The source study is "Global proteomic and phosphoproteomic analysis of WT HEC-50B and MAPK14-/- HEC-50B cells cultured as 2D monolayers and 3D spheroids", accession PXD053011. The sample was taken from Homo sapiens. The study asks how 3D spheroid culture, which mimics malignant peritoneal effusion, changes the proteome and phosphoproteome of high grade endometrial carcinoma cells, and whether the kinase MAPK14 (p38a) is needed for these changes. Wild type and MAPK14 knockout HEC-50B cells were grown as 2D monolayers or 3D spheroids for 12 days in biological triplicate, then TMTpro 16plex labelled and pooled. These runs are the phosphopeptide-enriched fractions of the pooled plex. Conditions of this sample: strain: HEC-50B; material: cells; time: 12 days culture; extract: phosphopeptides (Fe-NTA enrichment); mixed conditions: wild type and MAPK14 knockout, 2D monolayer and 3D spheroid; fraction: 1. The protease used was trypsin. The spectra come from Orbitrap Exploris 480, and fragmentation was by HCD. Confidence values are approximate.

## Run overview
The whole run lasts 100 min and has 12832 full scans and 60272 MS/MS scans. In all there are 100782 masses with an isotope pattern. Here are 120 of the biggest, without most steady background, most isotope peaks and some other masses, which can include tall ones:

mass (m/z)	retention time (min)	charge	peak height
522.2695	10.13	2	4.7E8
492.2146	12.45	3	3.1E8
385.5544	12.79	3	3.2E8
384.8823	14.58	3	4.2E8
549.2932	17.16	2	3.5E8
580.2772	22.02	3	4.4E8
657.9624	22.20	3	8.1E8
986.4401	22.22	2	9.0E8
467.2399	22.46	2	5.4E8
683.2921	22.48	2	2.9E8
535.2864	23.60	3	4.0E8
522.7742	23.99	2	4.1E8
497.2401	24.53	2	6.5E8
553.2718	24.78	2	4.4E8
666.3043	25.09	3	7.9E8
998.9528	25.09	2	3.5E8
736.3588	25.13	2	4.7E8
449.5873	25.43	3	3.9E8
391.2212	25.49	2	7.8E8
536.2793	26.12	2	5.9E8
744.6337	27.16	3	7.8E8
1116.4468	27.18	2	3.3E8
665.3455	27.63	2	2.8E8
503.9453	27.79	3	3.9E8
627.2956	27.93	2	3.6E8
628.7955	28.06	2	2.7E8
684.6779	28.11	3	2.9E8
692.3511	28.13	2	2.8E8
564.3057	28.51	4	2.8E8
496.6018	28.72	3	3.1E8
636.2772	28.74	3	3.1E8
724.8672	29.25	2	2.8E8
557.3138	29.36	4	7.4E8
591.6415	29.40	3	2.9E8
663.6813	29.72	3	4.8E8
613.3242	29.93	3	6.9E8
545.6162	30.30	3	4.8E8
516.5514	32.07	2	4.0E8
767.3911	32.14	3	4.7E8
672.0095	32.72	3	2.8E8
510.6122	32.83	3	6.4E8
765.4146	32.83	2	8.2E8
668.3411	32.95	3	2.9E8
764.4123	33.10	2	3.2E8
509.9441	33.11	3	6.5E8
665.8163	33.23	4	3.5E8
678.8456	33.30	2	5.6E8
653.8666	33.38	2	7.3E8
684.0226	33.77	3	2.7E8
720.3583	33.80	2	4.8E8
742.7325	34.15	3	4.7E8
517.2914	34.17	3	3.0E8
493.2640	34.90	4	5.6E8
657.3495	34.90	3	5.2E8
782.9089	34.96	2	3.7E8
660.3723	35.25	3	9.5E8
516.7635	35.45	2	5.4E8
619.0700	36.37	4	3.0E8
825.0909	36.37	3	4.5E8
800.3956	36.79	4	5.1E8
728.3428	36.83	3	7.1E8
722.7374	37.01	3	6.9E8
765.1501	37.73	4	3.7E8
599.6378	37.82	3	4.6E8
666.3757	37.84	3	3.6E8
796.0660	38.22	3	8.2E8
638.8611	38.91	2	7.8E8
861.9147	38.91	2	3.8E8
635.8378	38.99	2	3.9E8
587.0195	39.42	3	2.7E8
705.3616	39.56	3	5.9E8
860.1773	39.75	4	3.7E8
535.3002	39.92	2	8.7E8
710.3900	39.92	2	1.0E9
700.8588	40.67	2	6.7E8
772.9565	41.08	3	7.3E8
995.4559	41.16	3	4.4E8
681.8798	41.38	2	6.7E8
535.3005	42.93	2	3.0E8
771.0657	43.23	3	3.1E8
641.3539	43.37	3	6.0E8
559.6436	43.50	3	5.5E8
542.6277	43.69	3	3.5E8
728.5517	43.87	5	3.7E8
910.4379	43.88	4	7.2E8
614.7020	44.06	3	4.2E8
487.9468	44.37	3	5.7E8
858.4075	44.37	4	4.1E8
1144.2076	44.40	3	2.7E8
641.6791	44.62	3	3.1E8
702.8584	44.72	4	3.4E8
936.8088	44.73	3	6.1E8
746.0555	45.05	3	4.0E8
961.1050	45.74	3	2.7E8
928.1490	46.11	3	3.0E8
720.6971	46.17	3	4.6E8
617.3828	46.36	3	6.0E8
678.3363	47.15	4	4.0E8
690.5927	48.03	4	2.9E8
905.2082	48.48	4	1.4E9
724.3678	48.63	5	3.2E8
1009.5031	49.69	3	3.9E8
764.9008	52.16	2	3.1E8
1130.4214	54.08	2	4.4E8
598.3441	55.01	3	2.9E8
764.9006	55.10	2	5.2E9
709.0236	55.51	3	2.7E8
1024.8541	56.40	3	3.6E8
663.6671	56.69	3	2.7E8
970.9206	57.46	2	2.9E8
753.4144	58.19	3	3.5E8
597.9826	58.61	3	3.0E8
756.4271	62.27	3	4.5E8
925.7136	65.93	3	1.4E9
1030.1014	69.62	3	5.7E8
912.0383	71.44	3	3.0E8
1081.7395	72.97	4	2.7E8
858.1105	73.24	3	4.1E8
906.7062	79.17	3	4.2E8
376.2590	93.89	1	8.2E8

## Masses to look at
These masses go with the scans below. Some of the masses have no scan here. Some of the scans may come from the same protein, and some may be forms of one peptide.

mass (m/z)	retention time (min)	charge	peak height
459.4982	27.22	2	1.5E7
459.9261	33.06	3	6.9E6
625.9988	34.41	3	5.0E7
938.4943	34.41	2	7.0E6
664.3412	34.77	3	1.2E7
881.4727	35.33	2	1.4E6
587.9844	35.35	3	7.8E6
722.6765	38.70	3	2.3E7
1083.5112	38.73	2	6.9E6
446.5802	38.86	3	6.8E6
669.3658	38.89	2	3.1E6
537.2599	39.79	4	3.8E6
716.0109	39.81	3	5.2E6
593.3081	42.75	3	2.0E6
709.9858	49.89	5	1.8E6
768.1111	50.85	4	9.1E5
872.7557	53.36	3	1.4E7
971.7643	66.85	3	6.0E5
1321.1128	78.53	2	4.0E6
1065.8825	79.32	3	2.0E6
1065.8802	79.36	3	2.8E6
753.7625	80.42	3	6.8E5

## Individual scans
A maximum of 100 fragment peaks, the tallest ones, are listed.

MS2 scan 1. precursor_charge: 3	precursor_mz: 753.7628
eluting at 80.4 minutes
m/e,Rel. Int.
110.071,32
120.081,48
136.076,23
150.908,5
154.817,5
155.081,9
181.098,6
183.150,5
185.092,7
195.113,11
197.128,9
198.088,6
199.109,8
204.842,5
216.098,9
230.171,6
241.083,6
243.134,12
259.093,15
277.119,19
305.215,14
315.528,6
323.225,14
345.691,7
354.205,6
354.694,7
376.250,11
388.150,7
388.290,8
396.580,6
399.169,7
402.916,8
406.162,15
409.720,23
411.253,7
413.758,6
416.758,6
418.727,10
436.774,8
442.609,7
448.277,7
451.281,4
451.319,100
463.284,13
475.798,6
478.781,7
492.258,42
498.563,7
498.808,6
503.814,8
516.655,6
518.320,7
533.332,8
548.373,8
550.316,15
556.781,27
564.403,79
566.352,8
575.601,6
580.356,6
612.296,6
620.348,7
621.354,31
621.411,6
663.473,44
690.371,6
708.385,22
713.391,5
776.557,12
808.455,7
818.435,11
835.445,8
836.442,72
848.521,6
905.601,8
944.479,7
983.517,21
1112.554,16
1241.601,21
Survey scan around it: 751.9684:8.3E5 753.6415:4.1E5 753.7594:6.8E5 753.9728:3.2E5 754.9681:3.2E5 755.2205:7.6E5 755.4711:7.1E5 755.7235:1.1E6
Best candidate: [TMTpro]-ASSASQFEELEIVLK[TMTpro]
Confidence: secure
Not ruled out: none found
Source protein: Kinectin (KTN1, Q86UP2)
Annotated peaks: y1 at 451.319, y2 at 564.403, y3 at 663.473, y4 at 776.557, y5 at 905.601, b1 at 376.250, b2 at 463.284, b3 at 550.316, b4 at 621.354, b5 at 708.385, b6 at 836.442, b7 at 983.517, b8 at 1112.554, b9 at 1241.601, b5-H2O at 690.371, b6-H2O at 818.435, a6 at 808.455, int. SQ-H2O at 198.088, int. SQ at 216.098, int. EE-H2O at 241.083, int. EL at 243.134, int. EE at 259.093, int. FE at 277.119, int. FEE-H2O at 388.150, int. FEE at 406.162, imm F at 120.081, intact tag at 305.215

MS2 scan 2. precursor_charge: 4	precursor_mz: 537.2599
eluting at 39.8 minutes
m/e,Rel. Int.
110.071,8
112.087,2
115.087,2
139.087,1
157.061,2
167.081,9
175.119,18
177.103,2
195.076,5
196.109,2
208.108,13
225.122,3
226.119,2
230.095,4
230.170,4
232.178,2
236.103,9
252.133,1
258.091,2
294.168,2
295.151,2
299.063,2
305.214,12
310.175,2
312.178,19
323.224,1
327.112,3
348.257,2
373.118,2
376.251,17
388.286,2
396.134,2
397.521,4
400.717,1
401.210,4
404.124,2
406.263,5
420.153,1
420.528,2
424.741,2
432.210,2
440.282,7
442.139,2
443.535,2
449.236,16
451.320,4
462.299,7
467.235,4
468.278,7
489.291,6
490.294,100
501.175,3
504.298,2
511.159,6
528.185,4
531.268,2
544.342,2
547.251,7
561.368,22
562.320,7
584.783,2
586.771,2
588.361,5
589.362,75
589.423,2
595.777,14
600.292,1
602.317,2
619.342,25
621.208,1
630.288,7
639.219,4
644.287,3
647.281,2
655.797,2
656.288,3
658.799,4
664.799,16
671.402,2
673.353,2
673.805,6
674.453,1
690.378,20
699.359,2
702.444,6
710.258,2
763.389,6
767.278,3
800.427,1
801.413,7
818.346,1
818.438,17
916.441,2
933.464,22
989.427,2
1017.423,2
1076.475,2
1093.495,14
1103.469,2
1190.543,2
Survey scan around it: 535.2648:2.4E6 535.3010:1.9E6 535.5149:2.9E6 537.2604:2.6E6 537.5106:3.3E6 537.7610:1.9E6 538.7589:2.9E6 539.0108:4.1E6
Best candidate: [TMTpro]-ANVLSS[Phospho]PC[Carbamidomethyl]DQAGLHHR
Confidence: secure
Not ruled out: none found
Source protein: Protein FAM53B (FAM53B, Q14153)
Annotated peaks: y1 at 175.119, y2 at 312.178, y3 at 449.236, y3^2 at 225.122, y4 at 562.320, y5 at 619.342, y5^2 at 310.175, y6 at 690.378, y7 at 818.438, y8 at 933.464, y8^2 at 467.235, y9 at 1093.495, y9^2 at 547.251, y10 at 1190.543, y10^2 at 595.777, y10^3 at 397.521, b1 at 376.251, b2 at 490.294, b3 at 589.362, b4 at 702.444, y2-H2O at 294.168, y2-NH3 at 295.151, y3-NH3 at 432.210, y5-NH3 at 602.317, y6-NH3 at 673.353, y7-NH3 at 801.413, y7-NH3^2 at 401.210, y8-NH3 at 916.441, y9-NH3 at 1076.475, y10-H2O^2 at 586.771, y11-H3PO4^2 at 630.288, y12-H3PO4^2 at 673.805, a1 at 348.257, a2 at 462.299, a3 at 561.368, a4 at 674.453, int. PC[Carbamidomethyl]-CO at 230.095, int. PC[Carbamidomethyl] at 258.091, int. PC[Carbamidomethyl]D at 373.118, int. C[Carbamidomethyl]DQ at 404.124, int. PC[Carbamidomethyl]DQ at 501.175, imm H at 110.071, imm R-NH3 at 112.087, intact tag at 305.214

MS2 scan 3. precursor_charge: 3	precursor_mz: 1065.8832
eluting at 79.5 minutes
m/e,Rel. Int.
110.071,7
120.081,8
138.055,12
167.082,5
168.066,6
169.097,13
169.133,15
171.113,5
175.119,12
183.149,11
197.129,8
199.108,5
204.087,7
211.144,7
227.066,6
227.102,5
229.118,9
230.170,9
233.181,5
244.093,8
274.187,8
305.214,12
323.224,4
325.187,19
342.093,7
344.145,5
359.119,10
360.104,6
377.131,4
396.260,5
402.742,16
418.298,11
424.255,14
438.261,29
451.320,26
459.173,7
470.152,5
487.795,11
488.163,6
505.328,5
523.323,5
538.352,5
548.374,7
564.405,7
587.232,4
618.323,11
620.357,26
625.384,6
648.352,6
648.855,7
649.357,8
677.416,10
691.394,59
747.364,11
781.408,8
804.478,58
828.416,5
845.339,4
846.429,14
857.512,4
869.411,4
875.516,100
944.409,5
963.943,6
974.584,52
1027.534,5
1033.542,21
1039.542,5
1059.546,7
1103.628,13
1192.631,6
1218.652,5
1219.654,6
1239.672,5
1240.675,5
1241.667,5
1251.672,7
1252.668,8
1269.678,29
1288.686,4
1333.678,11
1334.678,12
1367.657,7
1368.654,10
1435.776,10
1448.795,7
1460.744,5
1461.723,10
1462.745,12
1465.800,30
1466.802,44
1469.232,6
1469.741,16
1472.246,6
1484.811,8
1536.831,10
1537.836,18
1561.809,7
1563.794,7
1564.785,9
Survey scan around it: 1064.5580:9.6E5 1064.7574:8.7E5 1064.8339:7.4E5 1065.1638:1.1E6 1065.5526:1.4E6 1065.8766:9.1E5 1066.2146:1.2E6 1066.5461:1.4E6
Best candidate: [TMTpro]-LSDALAVEDDQVAPVPLNVVETS[Phospho]SSVR with an M+1 precursor
Confidence: outside chance
Not ruled out: [TMTpro]-LSDALAVEDDQVAPVPLNVVETSSS[Phospho]VR with an M+1 precursor (outside chance); [TMTpro]-LSDALAVEDDQVAPVPLNVVETSS[Phospho]SVR with an M+1 precursor (outside chance); [TMTpro]-LSDALAVEDDQVAPVPLNVVET[Phospho]SSSVR with an M+1 precursor (outside chance)
Source protein: Kinectin (KTN1, Q86UP2)
Annotated peaks (first sequence): y1 at 175.119, y2 at 274.187, y7 at 845.339, y8 at 944.409, y12 at 1367.657, b1 at 418.298, b2 at 505.328, b3 at 620.357, b4 at 691.394, b5 at 804.478, b6 at 875.516, b7 at 974.584, b8 at 1103.628, b9 at 1218.652, b10 at 1333.678, y6-H3PO4 at 618.323, y7-H3PO4 at 747.364, y8-H3PO4 at 846.429, y12-H3PO4 at 1269.678, y14-H3PO4 at 1465.800, y15-H3PO4 at 1536.831, b6-H2O at 857.512, precursor-H2O^3 at 1059.546, int. AP at 169.097, int. PV-CO at 169.133, int. AV at 171.113, int. PL-CO at 183.149, int. PV at 197.129, int. PL at 211.144, int. VE at 229.118, int. DQ at 244.093, int. PLN at 325.187, int. EDD-H2O at 342.093, int. VED at 344.145, int. DDQ at 359.119, int. EDD at 360.104, int. VPLN at 424.255, int. VEDD at 459.173, int. EDDQ at 488.163, int. PLNVV at 523.323, intact tag at 305.214, b9 iso1 at 1219.654, b10 iso1 at 1334.678, y12 iso1 at 1368.654, y14-H3PO4 iso1 at 1466.802, y15-H3PO4 iso1 at 1537.836

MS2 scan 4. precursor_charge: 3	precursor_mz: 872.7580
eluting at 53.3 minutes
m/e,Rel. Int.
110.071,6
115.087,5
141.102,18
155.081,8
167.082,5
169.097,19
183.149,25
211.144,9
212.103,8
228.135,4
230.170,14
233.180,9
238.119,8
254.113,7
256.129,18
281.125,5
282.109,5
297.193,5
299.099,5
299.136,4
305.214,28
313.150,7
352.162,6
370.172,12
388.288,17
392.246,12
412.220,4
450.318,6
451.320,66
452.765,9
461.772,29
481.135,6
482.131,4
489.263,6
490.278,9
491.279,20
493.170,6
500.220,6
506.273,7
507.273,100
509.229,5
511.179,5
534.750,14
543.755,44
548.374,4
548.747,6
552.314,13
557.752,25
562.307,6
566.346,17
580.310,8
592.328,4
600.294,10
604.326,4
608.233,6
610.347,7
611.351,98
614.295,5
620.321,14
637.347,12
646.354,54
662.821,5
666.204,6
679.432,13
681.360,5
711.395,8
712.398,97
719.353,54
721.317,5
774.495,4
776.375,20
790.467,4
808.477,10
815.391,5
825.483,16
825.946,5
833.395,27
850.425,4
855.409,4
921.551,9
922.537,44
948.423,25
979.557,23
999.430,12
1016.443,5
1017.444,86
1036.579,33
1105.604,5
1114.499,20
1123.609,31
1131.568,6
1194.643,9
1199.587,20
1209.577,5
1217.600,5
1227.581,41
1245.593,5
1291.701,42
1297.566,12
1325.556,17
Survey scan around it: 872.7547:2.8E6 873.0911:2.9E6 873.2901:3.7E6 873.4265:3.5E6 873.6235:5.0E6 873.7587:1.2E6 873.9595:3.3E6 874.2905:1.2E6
Best candidate: [TMTpro]-SDPDGGDS[Phospho]PLPASGGPLTC[Carbamidomethyl]K[TMTpro]
Confidence: secure
Not ruled out: none found
Source protein: Zinc finger protein 687 (ZNF687, Q8N1G0)
Annotated peaks: y1 at 451.320, y2 at 611.351, y3 at 712.398, y4 at 825.483, y5 at 922.537, y5^2 at 461.772, y6 at 979.557, y6^2 at 490.278, y7 at 1036.579, y8 at 1123.609, y8^2 at 562.307, y9 at 1194.643, y10 at 1291.701, y10^2 at 646.354, b1 at 392.246, b2 at 507.273, b3 at 604.326, b4 at 719.353, b5 at 776.375, b6 at 833.395, b7 at 948.423, b10 at 1325.556, y5-H2O^2 at 452.765, y8-H2O at 1105.604, y10-H2O^2 at 637.347, b2-H2O at 489.263, b6-H2O at 815.391, b8-H3PO4 at 1017.444, b9-H3PO4 at 1114.499, b10-H3PO4 at 1227.581, a10 at 1297.566, int. PA-CO at 141.102, int. GP at 155.081, int. PA at 169.097, int. PL-CO at 183.149, int. PL at 211.144, int. GGP at 212.103, int. PAS-H2O at 238.119, int. PAS at 256.129, int. SGGP at 299.136, int. PASG at 313.150, int. PASGG at 370.172, int. DS[Phospho]PL at 493.170, intact tag at 305.214

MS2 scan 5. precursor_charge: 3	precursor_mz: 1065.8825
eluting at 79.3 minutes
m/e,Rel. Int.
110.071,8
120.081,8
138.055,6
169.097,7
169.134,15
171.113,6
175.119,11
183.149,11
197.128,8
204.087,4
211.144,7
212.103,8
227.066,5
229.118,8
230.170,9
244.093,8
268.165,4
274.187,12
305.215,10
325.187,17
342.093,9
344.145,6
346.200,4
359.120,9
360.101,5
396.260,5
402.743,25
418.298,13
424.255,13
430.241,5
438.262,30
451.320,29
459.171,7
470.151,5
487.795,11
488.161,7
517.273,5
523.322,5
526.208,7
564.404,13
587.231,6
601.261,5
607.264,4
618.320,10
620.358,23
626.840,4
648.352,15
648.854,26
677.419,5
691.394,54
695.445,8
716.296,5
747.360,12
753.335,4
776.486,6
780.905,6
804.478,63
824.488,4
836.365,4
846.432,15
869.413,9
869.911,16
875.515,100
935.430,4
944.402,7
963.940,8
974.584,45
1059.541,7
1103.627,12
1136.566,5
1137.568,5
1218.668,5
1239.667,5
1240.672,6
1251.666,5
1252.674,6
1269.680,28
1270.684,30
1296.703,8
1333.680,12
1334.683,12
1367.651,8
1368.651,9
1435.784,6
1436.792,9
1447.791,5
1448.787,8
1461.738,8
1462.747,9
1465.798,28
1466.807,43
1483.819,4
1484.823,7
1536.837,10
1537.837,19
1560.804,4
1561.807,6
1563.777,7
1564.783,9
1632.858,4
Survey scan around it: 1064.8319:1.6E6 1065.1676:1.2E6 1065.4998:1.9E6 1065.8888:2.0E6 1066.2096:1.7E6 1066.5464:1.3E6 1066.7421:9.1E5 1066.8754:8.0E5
Best candidate: [TMTpro]-LSDALAVEDDQVAPVPLNVVETSSS[Phospho]VR with an M+1 precursor
Confidence: favoured
Not ruled out: [TMTpro]-LSDALAVEDDQVAPVPLNVVETSS[Phospho]SVR with an M+1 precursor (outside chance)
Source protein: Kinectin (KTN1, Q86UP2)
Annotated peaks (first sequence): y1 at 175.119, y2 at 274.187, y6 at 716.296, y8 at 944.402, y12 at 1367.651, y14 at 1563.777, b1 at 418.298, b3 at 620.358, b4 at 691.394, b5 at 804.478, b6 at 875.515, b7 at 974.584, b8 at 1103.627, b10 at 1333.680, b11 at 1461.738, b12 at 1560.804, y4-H3PO4 at 430.241, y5-H3PO4 at 517.273, y6-H3PO4 at 618.320, y7-H3PO4 at 747.360, y8-H3PO4 at 846.432, y12-H3PO4 at 1269.680, y14-H3PO4 at 1465.798, y15-H3PO4 at 1536.837, a5 at 776.486, precursor-H2O^3 at 1059.541, int. AP at 169.097, int. PV-CO at 169.134, int. AV at 171.113, int. PL-CO at 183.149, int. PV at 197.128, int. PL at 211.144, int. VE at 229.118, int. DQ at 244.093, int. VAP at 268.165, int. PLN at 325.187, int. EDD-H2O at 342.093, int. VED at 344.145, int. DDQ at 359.120, int. EDD at 360.101, int. VPLN at 424.255, int. VEDD at 459.171, int. EDDQ at 488.161, int. PLNVV at 523.322, intact tag at 305.215, y12-H3PO4 iso1 at 1270.684, b10 iso1 at 1334.683, y12 iso1 at 1368.651, b11 iso1 at 1462.747, y14-H3PO4 iso1 at 1466.807, y15-H3PO4 iso1 at 1537.837, b12 iso1 at 1561.807, y14 iso1 at 1564.783

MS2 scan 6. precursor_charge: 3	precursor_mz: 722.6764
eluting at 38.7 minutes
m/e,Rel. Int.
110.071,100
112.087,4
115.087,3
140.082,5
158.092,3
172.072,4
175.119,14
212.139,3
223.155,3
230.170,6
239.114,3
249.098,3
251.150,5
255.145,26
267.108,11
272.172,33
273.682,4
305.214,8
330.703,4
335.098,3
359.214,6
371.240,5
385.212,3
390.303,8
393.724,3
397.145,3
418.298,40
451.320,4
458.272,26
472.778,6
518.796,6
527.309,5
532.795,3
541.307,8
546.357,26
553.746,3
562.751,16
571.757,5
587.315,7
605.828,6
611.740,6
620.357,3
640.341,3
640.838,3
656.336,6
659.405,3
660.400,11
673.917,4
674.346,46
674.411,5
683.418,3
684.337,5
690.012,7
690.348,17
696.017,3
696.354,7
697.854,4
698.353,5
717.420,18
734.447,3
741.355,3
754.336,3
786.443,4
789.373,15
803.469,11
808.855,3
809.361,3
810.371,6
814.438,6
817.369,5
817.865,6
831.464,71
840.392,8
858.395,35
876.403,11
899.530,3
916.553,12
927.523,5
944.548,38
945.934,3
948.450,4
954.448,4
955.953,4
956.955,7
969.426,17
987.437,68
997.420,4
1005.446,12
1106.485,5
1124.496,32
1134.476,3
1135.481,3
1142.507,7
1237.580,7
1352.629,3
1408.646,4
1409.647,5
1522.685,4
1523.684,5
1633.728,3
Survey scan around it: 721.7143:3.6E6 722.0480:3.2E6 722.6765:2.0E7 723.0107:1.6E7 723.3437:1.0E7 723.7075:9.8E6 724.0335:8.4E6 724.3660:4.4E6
Best candidate: [TMTpro]-IQNGNLHES[Phospho]DSESVPR
Confidence: secure
Not ruled out: none found
Source protein: Kinectin (KTN1, Q86UP2)
Annotated peaks: y1 at 175.119, y2 at 272.172, y3 at 371.240, y4 at 458.272, y5 at 587.315, y6 at 674.346, y7 at 789.373, y10^2 at 611.740, b1 at 418.298, b2 at 546.357, b3 at 660.400, b4 at 717.420, b5 at 831.464, b6 at 944.548, b7^2 at 541.307, b8^2 at 605.828, y1-NH3 at 158.092, y2-NH3 at 255.145, y6-H2O at 656.336, y8-H3PO4 at 858.395, y9-H3PO4 at 987.437, y10-H3PO4 at 1124.496, y10-H3PO4^2 at 562.751, y11-H3PO4 at 1237.580, y13-H3PO4 at 1408.646, y14-H3PO4 at 1522.685, b5-NH3 at 814.438, b6-NH3 at 927.523, b7-NH3^2 at 532.795, b9-H3PO4^2 at 640.341, b10-H3PO4^2 at 697.854, a1 at 390.303, a5 at 803.469, a6 at 916.553, precursor-H3PO4^3 at 690.012, int. NG at 172.072, int. LH-CO at 223.155, int. HE-CO at 239.114, int. HE-H2O at 249.098, int. LH at 251.150, int. HE at 267.108, imm H at 110.071, imm R-NH3 at 112.087, intact tag at 305.214, b9-H3PO4^2 iso1 at 640.838, precursor-H3PO4^3 iso1 at 690.348, b10-H3PO4^2 iso1 at 698.353, y13-H3PO4 iso1 at 1409.647, y14-H3PO4 iso1 at 1523.684

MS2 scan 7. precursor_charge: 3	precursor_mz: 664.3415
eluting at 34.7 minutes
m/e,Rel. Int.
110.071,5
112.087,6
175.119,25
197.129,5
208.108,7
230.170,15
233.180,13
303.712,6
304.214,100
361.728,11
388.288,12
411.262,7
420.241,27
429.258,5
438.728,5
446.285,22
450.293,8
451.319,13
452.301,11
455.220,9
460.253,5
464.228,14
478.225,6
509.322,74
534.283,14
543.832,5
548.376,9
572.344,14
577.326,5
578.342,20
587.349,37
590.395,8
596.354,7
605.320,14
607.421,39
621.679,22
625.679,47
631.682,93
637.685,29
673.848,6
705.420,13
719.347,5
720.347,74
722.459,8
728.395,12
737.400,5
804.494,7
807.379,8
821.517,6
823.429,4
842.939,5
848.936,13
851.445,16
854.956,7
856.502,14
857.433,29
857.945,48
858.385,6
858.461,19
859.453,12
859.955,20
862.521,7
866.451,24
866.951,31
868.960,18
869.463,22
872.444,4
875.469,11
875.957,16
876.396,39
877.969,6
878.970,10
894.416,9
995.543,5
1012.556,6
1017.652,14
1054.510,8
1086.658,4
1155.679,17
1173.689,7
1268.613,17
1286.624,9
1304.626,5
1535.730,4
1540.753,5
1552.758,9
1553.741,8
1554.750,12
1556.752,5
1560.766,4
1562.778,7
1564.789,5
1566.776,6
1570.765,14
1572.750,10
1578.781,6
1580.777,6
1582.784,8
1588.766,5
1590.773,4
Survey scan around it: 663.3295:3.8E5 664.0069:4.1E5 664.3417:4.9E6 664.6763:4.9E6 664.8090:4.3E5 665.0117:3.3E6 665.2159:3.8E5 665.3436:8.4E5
Best candidate: [TMTpro]-DNADSS[Phospho]PVVDK[TMTpro]R
Confidence: secure
Not ruled out: none found
Source protein: Kinectin (KTN1, Q86UP2)
Annotated peaks: y1 at 175.119, y2 at 607.421, y2^2 at 304.214, y3^2 at 361.728, y4 at 821.517, y4^2 at 411.262, y6^2 at 509.322, b1 at 420.241, b2 at 534.283, b3 at 605.320, b4 at 720.347, b5 at 807.379, y2-NH3 at 590.395, y3-NH3 at 705.420, y4-NH3 at 804.494, y7-H3PO4 at 1086.658, y7-H3PO4^2 at 543.832, y8-H3PO4 at 1173.689, y8-H3PO4^2 at 587.349, y11-NH3 at 1554.750, y11-H3PO4^2 at 737.400, b6-H3PO4 at 876.396, b10-H3PO4 at 1286.624, a3 at 577.326, precursor-H3PO4^3 at 631.682, int. PV at 197.129, imm R-NH3 at 112.087

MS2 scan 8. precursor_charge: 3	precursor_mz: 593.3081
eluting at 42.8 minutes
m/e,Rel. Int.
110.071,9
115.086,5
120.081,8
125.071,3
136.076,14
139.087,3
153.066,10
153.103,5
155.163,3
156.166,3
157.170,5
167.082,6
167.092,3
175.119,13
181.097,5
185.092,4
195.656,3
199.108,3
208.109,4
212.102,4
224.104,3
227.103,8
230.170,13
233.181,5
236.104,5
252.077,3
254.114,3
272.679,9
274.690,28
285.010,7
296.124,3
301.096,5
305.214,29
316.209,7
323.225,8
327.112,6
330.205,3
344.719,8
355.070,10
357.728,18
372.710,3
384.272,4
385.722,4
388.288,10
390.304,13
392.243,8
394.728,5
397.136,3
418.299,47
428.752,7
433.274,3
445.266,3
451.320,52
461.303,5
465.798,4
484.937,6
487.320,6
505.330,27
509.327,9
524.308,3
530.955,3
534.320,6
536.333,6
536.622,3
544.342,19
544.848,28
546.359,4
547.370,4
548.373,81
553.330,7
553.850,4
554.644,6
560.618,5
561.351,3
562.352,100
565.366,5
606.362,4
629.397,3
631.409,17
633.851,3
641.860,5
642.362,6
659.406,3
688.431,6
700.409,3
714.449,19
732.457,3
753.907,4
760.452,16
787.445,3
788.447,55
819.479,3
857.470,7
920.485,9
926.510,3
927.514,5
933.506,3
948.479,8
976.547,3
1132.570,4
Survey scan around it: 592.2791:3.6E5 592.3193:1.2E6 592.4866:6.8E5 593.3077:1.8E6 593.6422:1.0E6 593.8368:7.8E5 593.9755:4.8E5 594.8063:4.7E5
Best candidate: [TMTpro]-ISGPEC[Carbamidomethyl]TT[Phospho]PK[TMTpro]
Confidence: secure
Not ruled out: none found
Source protein: Transcription initiation factor TFIID subunit 3 (TAF3, Q5VWG9)
Annotated peaks: y1 at 451.320, y2 at 548.373, y2^2 at 274.690, b1 at 418.299, b2 at 505.330, b3 at 562.352, b4 at 659.406, b5 at 788.447, b6 at 948.479, y3-H3PO4 at 631.409, y3-H3PO4^2 at 316.209, y4-H3PO4 at 732.457, b2-H2O at 487.320, b3-H2O at 544.342, b8-H3PO4 at 1132.570, a1 at 390.304, a5 at 760.452, a6 at 920.485, int. PE-CO at 199.108, int. PE at 227.103, intact tag at 305.214

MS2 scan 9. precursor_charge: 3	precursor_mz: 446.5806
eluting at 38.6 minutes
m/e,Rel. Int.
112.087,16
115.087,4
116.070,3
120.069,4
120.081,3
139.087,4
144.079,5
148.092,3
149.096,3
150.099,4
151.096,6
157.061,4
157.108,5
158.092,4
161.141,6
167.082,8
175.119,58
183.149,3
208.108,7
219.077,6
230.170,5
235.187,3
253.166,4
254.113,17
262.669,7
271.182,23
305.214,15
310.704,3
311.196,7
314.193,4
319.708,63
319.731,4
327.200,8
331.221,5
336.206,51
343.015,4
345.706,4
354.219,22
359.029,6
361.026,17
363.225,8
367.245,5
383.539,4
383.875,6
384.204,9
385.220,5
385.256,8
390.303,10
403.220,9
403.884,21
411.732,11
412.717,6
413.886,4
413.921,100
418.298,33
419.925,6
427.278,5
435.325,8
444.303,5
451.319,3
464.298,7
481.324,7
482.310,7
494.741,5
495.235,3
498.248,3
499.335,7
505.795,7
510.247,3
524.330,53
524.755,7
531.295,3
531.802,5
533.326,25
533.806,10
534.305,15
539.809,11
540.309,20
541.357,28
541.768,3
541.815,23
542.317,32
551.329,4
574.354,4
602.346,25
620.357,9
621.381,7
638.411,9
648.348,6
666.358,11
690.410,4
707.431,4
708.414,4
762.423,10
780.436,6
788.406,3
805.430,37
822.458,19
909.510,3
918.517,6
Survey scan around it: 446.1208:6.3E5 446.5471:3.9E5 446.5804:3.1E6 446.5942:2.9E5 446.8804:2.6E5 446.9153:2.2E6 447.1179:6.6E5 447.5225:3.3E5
Best candidate: [TMTpro]-IDS[Phospho]PPIRR
Confidence: secure
Not ruled out: none found
Source protein: SLIT-ROBO Rho GTPase-activating protein 1 (SRGAP1, Q7Z6B7)
Annotated peaks: y1 at 175.119, y2 at 331.221, y3 at 444.303, y4 at 541.357, y4^2 at 271.182, y5 at 638.411, y5^2 at 319.708, b1 at 418.298, b2 at 533.326, y1-H2O at 157.108, y1-NH3 at 158.092, y2-NH3 at 314.193, y3-NH3 at 427.278, y4-NH3 at 524.330, y4-NH3^2 at 262.669, y5-NH3 at 621.381, y5-NH3^2 at 311.196, y6-H3PO4 at 707.431, y6-H3PO4^2 at 354.219, y7-H3PO4 at 822.458, y7-H3PO4^2 at 411.732, b3-H3PO4 at 602.346, a1 at 390.303, precursor-H3PO4^3 at 413.921, int. PIR at 367.245, int. PPIR at 464.298, imm R-NH3 at 112.087, intact tag at 305.214

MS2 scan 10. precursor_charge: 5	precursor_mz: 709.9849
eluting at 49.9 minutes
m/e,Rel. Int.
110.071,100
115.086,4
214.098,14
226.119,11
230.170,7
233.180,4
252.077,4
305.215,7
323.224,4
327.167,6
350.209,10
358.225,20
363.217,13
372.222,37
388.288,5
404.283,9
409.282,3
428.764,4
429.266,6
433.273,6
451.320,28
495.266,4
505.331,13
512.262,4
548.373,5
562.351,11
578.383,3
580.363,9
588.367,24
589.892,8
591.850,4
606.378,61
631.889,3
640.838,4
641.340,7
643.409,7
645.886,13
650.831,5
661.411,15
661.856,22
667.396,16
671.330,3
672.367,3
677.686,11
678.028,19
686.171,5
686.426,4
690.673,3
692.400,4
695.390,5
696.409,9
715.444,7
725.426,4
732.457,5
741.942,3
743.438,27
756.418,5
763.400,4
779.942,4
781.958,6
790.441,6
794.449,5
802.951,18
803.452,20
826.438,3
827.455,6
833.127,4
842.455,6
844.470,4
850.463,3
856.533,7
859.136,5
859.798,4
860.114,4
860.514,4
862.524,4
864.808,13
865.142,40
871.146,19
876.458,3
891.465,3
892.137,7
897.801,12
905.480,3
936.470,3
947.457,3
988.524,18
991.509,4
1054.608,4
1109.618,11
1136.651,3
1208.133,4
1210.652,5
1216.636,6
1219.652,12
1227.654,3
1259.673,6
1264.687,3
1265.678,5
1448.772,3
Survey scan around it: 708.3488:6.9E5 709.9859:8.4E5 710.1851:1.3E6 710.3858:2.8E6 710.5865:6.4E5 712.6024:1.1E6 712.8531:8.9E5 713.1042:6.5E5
Best candidate: [TMTpro]-VTTHIPQTPVRPET[Phospho]PNRTPSATLSEK[TMTpro]
Confidence: favoured
Not ruled out: [TMTpro]-VTTHIPQT[Phospho]PVRPETPNRTPSATLSEK[TMTpro] (outside chance); [TMTpro]-VTTHIPQTPVRPETPNRT[Phospho]PSATLSEK[TMTpro] (outside chance)
Source protein: Transcription initiation factor TFIID subunit 3 (TAF3, Q5VWG9)
Annotated peaks (first sequence): y1 at 451.320, y2 at 580.363, y3 at 667.396, y8 at 1136.651, y12^2 at 802.951, b1 at 404.283, b2 at 505.331, b3 at 606.378, b4 at 743.438, b4^2 at 372.222, b5^2 at 428.764, b8^2 at 591.850, y2-H2O at 562.351, y13-H3PO4^2 at 844.470, b3-H2O at 588.367, b4-H2O at 725.426, b4-H2O^2 at 363.217, a3 at 578.383, a4 at 715.444, int. PQ at 226.119, int. PQT at 327.167, imm H at 110.071, intact tag at 305.215, y12^2 iso1 at 803.452

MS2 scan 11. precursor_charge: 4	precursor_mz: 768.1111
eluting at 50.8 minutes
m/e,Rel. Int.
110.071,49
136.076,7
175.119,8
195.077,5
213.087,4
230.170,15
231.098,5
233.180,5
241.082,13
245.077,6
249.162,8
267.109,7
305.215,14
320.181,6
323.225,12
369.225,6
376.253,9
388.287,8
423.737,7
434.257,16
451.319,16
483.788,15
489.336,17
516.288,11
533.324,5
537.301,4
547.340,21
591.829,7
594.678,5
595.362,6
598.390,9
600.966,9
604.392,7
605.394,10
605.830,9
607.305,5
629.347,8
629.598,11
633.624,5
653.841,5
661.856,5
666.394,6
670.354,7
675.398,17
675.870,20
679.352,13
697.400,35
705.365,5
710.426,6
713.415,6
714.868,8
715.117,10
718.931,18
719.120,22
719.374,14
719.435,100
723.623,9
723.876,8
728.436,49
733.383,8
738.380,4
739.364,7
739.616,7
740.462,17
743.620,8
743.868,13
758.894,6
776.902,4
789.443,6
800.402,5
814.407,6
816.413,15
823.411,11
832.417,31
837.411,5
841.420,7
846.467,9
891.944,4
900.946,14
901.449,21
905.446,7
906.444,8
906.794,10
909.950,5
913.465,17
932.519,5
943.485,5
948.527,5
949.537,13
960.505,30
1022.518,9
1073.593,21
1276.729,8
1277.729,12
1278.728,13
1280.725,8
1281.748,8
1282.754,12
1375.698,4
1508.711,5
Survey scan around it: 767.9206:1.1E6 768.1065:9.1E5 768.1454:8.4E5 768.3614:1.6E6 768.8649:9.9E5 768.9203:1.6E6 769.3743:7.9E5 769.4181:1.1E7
Best candidate: [TMTpro]-EIQNGNLHES[Phospho]DS[Phospho]ESVPRDFK[TMTpro]
Confidence: uncertain
Not ruled out: [TMTpro]-EIQNGNLHES[Phospho]DSES[Phospho]VPRDFK[TMTpro] (uncertain)
Source protein: Kinectin (KTN1, Q86UP2)
Annotated peaks (first sequence): y1 at 451.319, y2 at 598.390, y3 at 713.415, y5^2 at 483.788, y6^2 at 533.324, b1 at 434.257, b2 at 547.340, b3 at 675.398, b4 at 789.443, b5 at 846.467, b6 at 960.505, b7 at 1073.593, b8^2 at 605.830, b9^2 at 670.354, y5-NH3 at 949.537, y9-H3PO4^2 at 675.870, y10-H3PO4^2 at 733.383, b6-NH3 at 943.485, a6 at 932.519, precursor-H3PO4^4 at 743.620, imm H at 110.071, intact tag at 305.215, precursor-H3PO4^4 iso1 at 743.868

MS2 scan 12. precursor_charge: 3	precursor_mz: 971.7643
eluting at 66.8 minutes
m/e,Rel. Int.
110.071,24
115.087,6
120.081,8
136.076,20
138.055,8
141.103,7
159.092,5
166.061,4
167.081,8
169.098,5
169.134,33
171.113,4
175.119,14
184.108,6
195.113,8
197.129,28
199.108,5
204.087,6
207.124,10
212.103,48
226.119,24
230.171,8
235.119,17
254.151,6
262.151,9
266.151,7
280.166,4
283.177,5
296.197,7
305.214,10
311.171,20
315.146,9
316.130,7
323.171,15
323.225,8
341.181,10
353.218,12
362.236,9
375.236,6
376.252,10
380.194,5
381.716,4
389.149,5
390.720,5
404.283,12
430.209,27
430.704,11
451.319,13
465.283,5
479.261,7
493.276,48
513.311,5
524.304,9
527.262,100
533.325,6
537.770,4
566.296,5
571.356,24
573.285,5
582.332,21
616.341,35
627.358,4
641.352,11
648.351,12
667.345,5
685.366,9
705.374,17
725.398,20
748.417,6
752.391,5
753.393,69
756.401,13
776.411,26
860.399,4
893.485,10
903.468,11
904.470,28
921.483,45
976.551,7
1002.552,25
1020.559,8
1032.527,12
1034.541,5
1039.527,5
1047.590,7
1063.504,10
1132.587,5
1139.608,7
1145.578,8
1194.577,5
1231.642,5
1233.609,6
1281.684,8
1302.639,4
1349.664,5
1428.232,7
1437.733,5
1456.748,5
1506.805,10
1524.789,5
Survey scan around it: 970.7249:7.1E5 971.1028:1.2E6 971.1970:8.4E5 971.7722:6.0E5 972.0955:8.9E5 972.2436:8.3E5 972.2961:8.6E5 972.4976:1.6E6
Best candidate: [TMTpro]-VEDGAQQC[Carbamidomethyl]LDC[Carbamidomethyl]GLC[Carbamidomethyl]FAS[Phospho]PGSLSR with an M+2 precursor
Confidence: secure
Not ruled out: none found
Source protein: Zinc finger protein 687 (ZNF687, Q8N1G0)
Annotated peaks: y1 at 175.119, y2 at 262.151, y3 at 375.236, y6 at 616.341, b1 at 404.283, b2 at 533.325, b3 at 648.351, b4 at 705.374, b5 at 776.411, b6 at 904.470, b7 at 1032.527, y7-H3PO4 at 685.366, y8-H3PO4 at 756.401, y9-H3PO4 at 903.468, y10-H3PO4 at 1063.504, y12-H3PO4 at 1233.609, a5 at 748.417, imm F at 120.081, intact tag at 305.214

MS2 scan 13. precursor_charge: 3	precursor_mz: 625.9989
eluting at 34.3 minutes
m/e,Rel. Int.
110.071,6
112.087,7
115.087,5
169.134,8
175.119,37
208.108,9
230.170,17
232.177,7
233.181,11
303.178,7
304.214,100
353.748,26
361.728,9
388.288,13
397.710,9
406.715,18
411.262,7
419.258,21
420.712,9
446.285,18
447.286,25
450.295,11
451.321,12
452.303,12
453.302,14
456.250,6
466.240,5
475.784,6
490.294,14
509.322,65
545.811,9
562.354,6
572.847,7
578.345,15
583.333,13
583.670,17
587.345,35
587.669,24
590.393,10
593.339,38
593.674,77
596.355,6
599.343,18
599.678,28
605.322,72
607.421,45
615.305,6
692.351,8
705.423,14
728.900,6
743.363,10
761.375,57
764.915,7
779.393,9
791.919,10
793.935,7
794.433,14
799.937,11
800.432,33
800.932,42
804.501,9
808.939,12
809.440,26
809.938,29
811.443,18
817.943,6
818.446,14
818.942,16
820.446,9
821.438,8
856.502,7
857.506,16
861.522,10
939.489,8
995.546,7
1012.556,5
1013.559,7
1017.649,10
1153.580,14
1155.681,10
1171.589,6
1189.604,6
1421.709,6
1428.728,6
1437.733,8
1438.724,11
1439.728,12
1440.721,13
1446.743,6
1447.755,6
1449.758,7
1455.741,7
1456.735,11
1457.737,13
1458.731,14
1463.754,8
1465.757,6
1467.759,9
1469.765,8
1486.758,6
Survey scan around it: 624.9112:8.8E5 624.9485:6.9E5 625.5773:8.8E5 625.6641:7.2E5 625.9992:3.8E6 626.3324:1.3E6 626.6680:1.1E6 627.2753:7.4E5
Compared with scan 7, this peptide measures about 115.03 Da lighter. Recurring here: scan 7's y1, y2, y2^2, y3^2, y4^2 and y6^2. Moved by the same mass: scan 7's b2 to 419.258 (b1 here), b3 to 490.294 (b2 here), b4 to 605.322 (b3 here), b5 to 692.351 (b4 here).
Best candidate: [TMTpro]-NADSS[Phospho]PVVDK[TMTpro]R
Confidence: secure
Not ruled out: none found
Source protein: Kinectin (KTN1, Q86UP2)
Annotated peaks: y1 at 175.119, y2 at 607.421, y2^2 at 304.214, y3^2 at 361.728, y4^2 at 411.262, y6^2 at 509.322, y10 at 1457.737, b1 at 419.258, b2 at 490.294, b3 at 605.322, b4 at 692.351, y2-NH3 at 590.393, y3-NH3 at 705.423, y8-H3PO4^2 at 587.345, y10-H2O at 1439.728, b5-H3PO4 at 761.375, b9-H3PO4 at 1171.589, precursor-H3PO4^3 at 593.339, imm R-NH3 at 112.087, precursor-H3PO4^3 iso1 at 593.674, y10-H2O iso1 at 1440.721, y10 iso1 at 1458.731

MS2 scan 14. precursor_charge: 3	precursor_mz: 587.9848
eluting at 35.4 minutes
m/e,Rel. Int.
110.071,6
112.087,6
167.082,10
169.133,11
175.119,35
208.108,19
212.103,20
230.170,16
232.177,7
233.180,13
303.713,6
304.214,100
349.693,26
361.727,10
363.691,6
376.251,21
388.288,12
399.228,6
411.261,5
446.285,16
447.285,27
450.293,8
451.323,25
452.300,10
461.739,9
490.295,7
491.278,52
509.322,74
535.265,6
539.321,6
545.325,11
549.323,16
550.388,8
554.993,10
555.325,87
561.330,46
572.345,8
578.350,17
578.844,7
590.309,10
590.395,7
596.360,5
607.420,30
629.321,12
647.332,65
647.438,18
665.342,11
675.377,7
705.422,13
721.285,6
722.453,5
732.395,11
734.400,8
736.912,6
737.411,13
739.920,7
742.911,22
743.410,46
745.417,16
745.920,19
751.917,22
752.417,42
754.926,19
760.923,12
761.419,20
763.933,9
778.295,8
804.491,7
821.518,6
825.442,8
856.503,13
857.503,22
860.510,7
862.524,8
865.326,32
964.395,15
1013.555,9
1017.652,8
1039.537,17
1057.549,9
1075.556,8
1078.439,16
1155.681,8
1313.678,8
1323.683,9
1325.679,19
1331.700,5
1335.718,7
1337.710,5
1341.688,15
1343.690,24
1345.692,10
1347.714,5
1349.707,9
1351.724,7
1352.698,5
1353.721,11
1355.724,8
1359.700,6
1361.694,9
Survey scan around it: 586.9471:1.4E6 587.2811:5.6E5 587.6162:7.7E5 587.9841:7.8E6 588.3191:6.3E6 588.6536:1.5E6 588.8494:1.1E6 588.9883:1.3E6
Against scan 13, the neutral mass is about 114.04 Da lighter. Recurring here: that scan's y1, y2, y2^2, y3^2, y4^2 and y6^2. Moved by the same mass: that scan's b2 to 376.251 (b1 here), b3 to 491.278 (b2 here).
Best candidate: [TMTpro]-ADSS[Phospho]PVVDK[TMTpro]R
Confidence: probable
Not ruled out: [TMTpro]-ADS[Phospho]SPVVDK[TMTpro]R (outside chance)
Source protein: Kinectin (KTN1, Q86UP2)
Annotated peaks (first sequence): y1 at 175.119, y2 at 607.420, y2^2 at 304.214, y3 at 722.453, y3^2 at 361.727, y4 at 821.518, y4^2 at 411.261, y6^2 at 509.322, b1 at 376.251, b2 at 491.278, y2-NH3 at 590.395, y3-NH3 at 705.422, y4-NH3 at 804.491, b4-H3PO4 at 647.332, b8-H3PO4 at 1057.549, precursor-H3PO4^3 at 555.325, imm R-NH3 at 112.087

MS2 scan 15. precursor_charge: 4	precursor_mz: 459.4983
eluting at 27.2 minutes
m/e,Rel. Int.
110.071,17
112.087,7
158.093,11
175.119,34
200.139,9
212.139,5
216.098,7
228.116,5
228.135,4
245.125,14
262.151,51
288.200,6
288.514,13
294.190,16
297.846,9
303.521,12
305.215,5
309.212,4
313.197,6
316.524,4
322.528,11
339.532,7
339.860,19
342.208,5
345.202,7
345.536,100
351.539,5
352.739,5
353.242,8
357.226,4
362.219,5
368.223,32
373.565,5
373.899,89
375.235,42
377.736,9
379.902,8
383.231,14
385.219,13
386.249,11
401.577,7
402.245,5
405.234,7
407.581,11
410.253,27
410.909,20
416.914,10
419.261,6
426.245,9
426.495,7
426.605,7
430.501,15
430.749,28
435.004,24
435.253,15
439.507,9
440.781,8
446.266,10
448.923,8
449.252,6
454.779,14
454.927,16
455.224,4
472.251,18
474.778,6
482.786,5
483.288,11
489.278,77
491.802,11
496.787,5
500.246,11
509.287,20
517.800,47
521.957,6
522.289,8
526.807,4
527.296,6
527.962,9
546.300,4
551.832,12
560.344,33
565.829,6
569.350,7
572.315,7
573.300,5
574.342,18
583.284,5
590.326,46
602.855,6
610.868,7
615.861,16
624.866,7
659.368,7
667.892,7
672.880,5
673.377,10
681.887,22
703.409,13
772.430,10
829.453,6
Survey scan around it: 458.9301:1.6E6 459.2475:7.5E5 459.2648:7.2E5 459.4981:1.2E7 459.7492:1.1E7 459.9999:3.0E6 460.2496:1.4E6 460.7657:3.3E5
Best candidate: [TMTpro]-RRPGHGS[Phospho]LTNISR
Confidence: secure
Not ruled out: none found
Source protein: SLIT-ROBO Rho GTPase-activating protein 1 (SRGAP1, Q7Z6B7)
Annotated peaks: y1 at 175.119, y2 at 262.151, y3 at 375.235, y4 at 489.278, y5 at 590.326, y6 at 703.409, b2^2 at 309.212, b4^2 at 386.249, b5^2 at 454.779, b5^3 at 303.521, b6^2 at 483.288, b6^3 at 322.528, y1-NH3 at 158.093, y2-NH3 at 245.125, y3-H2O at 357.226, y4-NH3 at 472.251, y5-H2O at 572.315, y5-NH3 at 573.300, y7-H3PO4 at 772.430, y8-H3PO4 at 829.453, b4-NH3^2 at 377.736, b5-NH3^2 at 446.266, b6-NH3^2 at 474.778, b7-H3PO4^2 at 517.800, b8-H3PO4^2 at 574.342, b9-H3PO4^2 at 624.866, b10-H3PO4^2 at 681.887, precursor-H3PO4^4 at 435.004, imm H at 110.071, imm R-NH3 at 112.087, intact tag at 305.215, precursor-H3PO4^4 iso1 at 435.253

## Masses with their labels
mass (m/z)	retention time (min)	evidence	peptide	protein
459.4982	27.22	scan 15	[TMTpro]-RRPGHGS[Phospho]LTNISR	SRGAP1
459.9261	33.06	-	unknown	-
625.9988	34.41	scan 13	[TMTpro]-NADSS[Phospho]PVVDK[TMTpro]R	KTN1
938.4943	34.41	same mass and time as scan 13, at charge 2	[TMTpro]-NADSS[Phospho]PVVDK[TMTpro]R	KTN1
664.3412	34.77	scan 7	[TMTpro]-DNADSS[Phospho]PVVDK[TMTpro]R	KTN1
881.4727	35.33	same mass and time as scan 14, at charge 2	[TMTpro]-ADSS[Phospho]PVVDK[TMTpro]R (site uncertain)	KTN1
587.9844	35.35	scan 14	[TMTpro]-ADSS[Phospho]PVVDK[TMTpro]R (site uncertain)	KTN1
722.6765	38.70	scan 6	[TMTpro]-IQNGNLHES[Phospho]DSESVPR	KTN1
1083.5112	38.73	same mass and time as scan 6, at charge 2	[TMTpro]-IQNGNLHES[Phospho]DSESVPR	KTN1
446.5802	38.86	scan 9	[TMTpro]-IDS[Phospho]PPIRR	SRGAP1
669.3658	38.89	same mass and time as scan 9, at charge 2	[TMTpro]-IDS[Phospho]PPIRR	SRGAP1
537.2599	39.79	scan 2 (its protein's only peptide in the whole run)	[TMTpro]-ANVLSS[Phospho]PC[Carbamidomethyl]DQAGLHHR	FAM53B (rests on one peptide)
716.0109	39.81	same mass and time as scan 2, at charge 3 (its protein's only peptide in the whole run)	[TMTpro]-ANVLSS[Phospho]PC[Carbamidomethyl]DQAGLHHR	FAM53B (rests on one peptide)
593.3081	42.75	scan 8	[TMTpro]-ISGPEC[Carbamidomethyl]TT[Phospho]PK[TMTpro]	TAF3
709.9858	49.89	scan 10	[TMTpro]-VTTHIPQTPVRPET[Phospho]PNRTPSATLSEK[TMTpro] (site uncertain)	TAF3
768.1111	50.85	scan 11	[TMTpro]-EIQNGNLHES[Phospho]DS[Phospho]ESVPRDFK[TMTpro] (site uncertain)	KTN1
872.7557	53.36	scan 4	[TMTpro]-SDPDGGDS[Phospho]PLPASGGPLTC[Carbamidomethyl]K[TMTpro]	ZNF687
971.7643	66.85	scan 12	[TMTpro]-VEDGAQQC[Carbamidomethyl]LDC[Carbamidomethyl]GLC[Carbamidomethyl]FAS[Phospho]PGSLSR with an M+2 precursor	ZNF687
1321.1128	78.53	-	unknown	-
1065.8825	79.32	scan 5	[TMTpro]-LSDALAVEDDQVAPVPLNVVETSSS[Phospho]VR with an M+1 precursor (site uncertain)	KTN1
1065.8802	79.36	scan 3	[TMTpro]-LSDALAVEDDQVAPVPLNVVETS[Phospho]SSVR with an M+1 precursor (site uncertain)	KTN1
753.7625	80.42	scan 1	[TMTpro]-ASSASQFEELEIVLK[TMTpro]	KTN1

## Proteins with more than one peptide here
- Scans 1, 3, 5, 6, 7, 11, 13 and 14: 7 peptides of Kinectin (KTN1, Q86UP2). These scans cover residues 66-112, 238-249 and 922-936 of its 1357 residues.
- Scans 4 and 12: 2 peptides of Zinc finger protein 687 (ZNF687, Q8N1G0). These scans cover residues 1130-1152 and 1184-1203 of its 1237 residues.
- Scans 8 and 10: 2 peptides of Transcription initiation factor TFIID subunit 3 (TAF3, Q5VWG9). These scans cover residues 326-351 and 426-435 of its 929 residues.
- Scans 9 and 15: 2 peptides of SLIT-ROBO Rho GTPase-activating protein 1 (SRGAP1, Q7Z6B7). These scans cover residues 911-923 and 930-937 of its 1085 residues.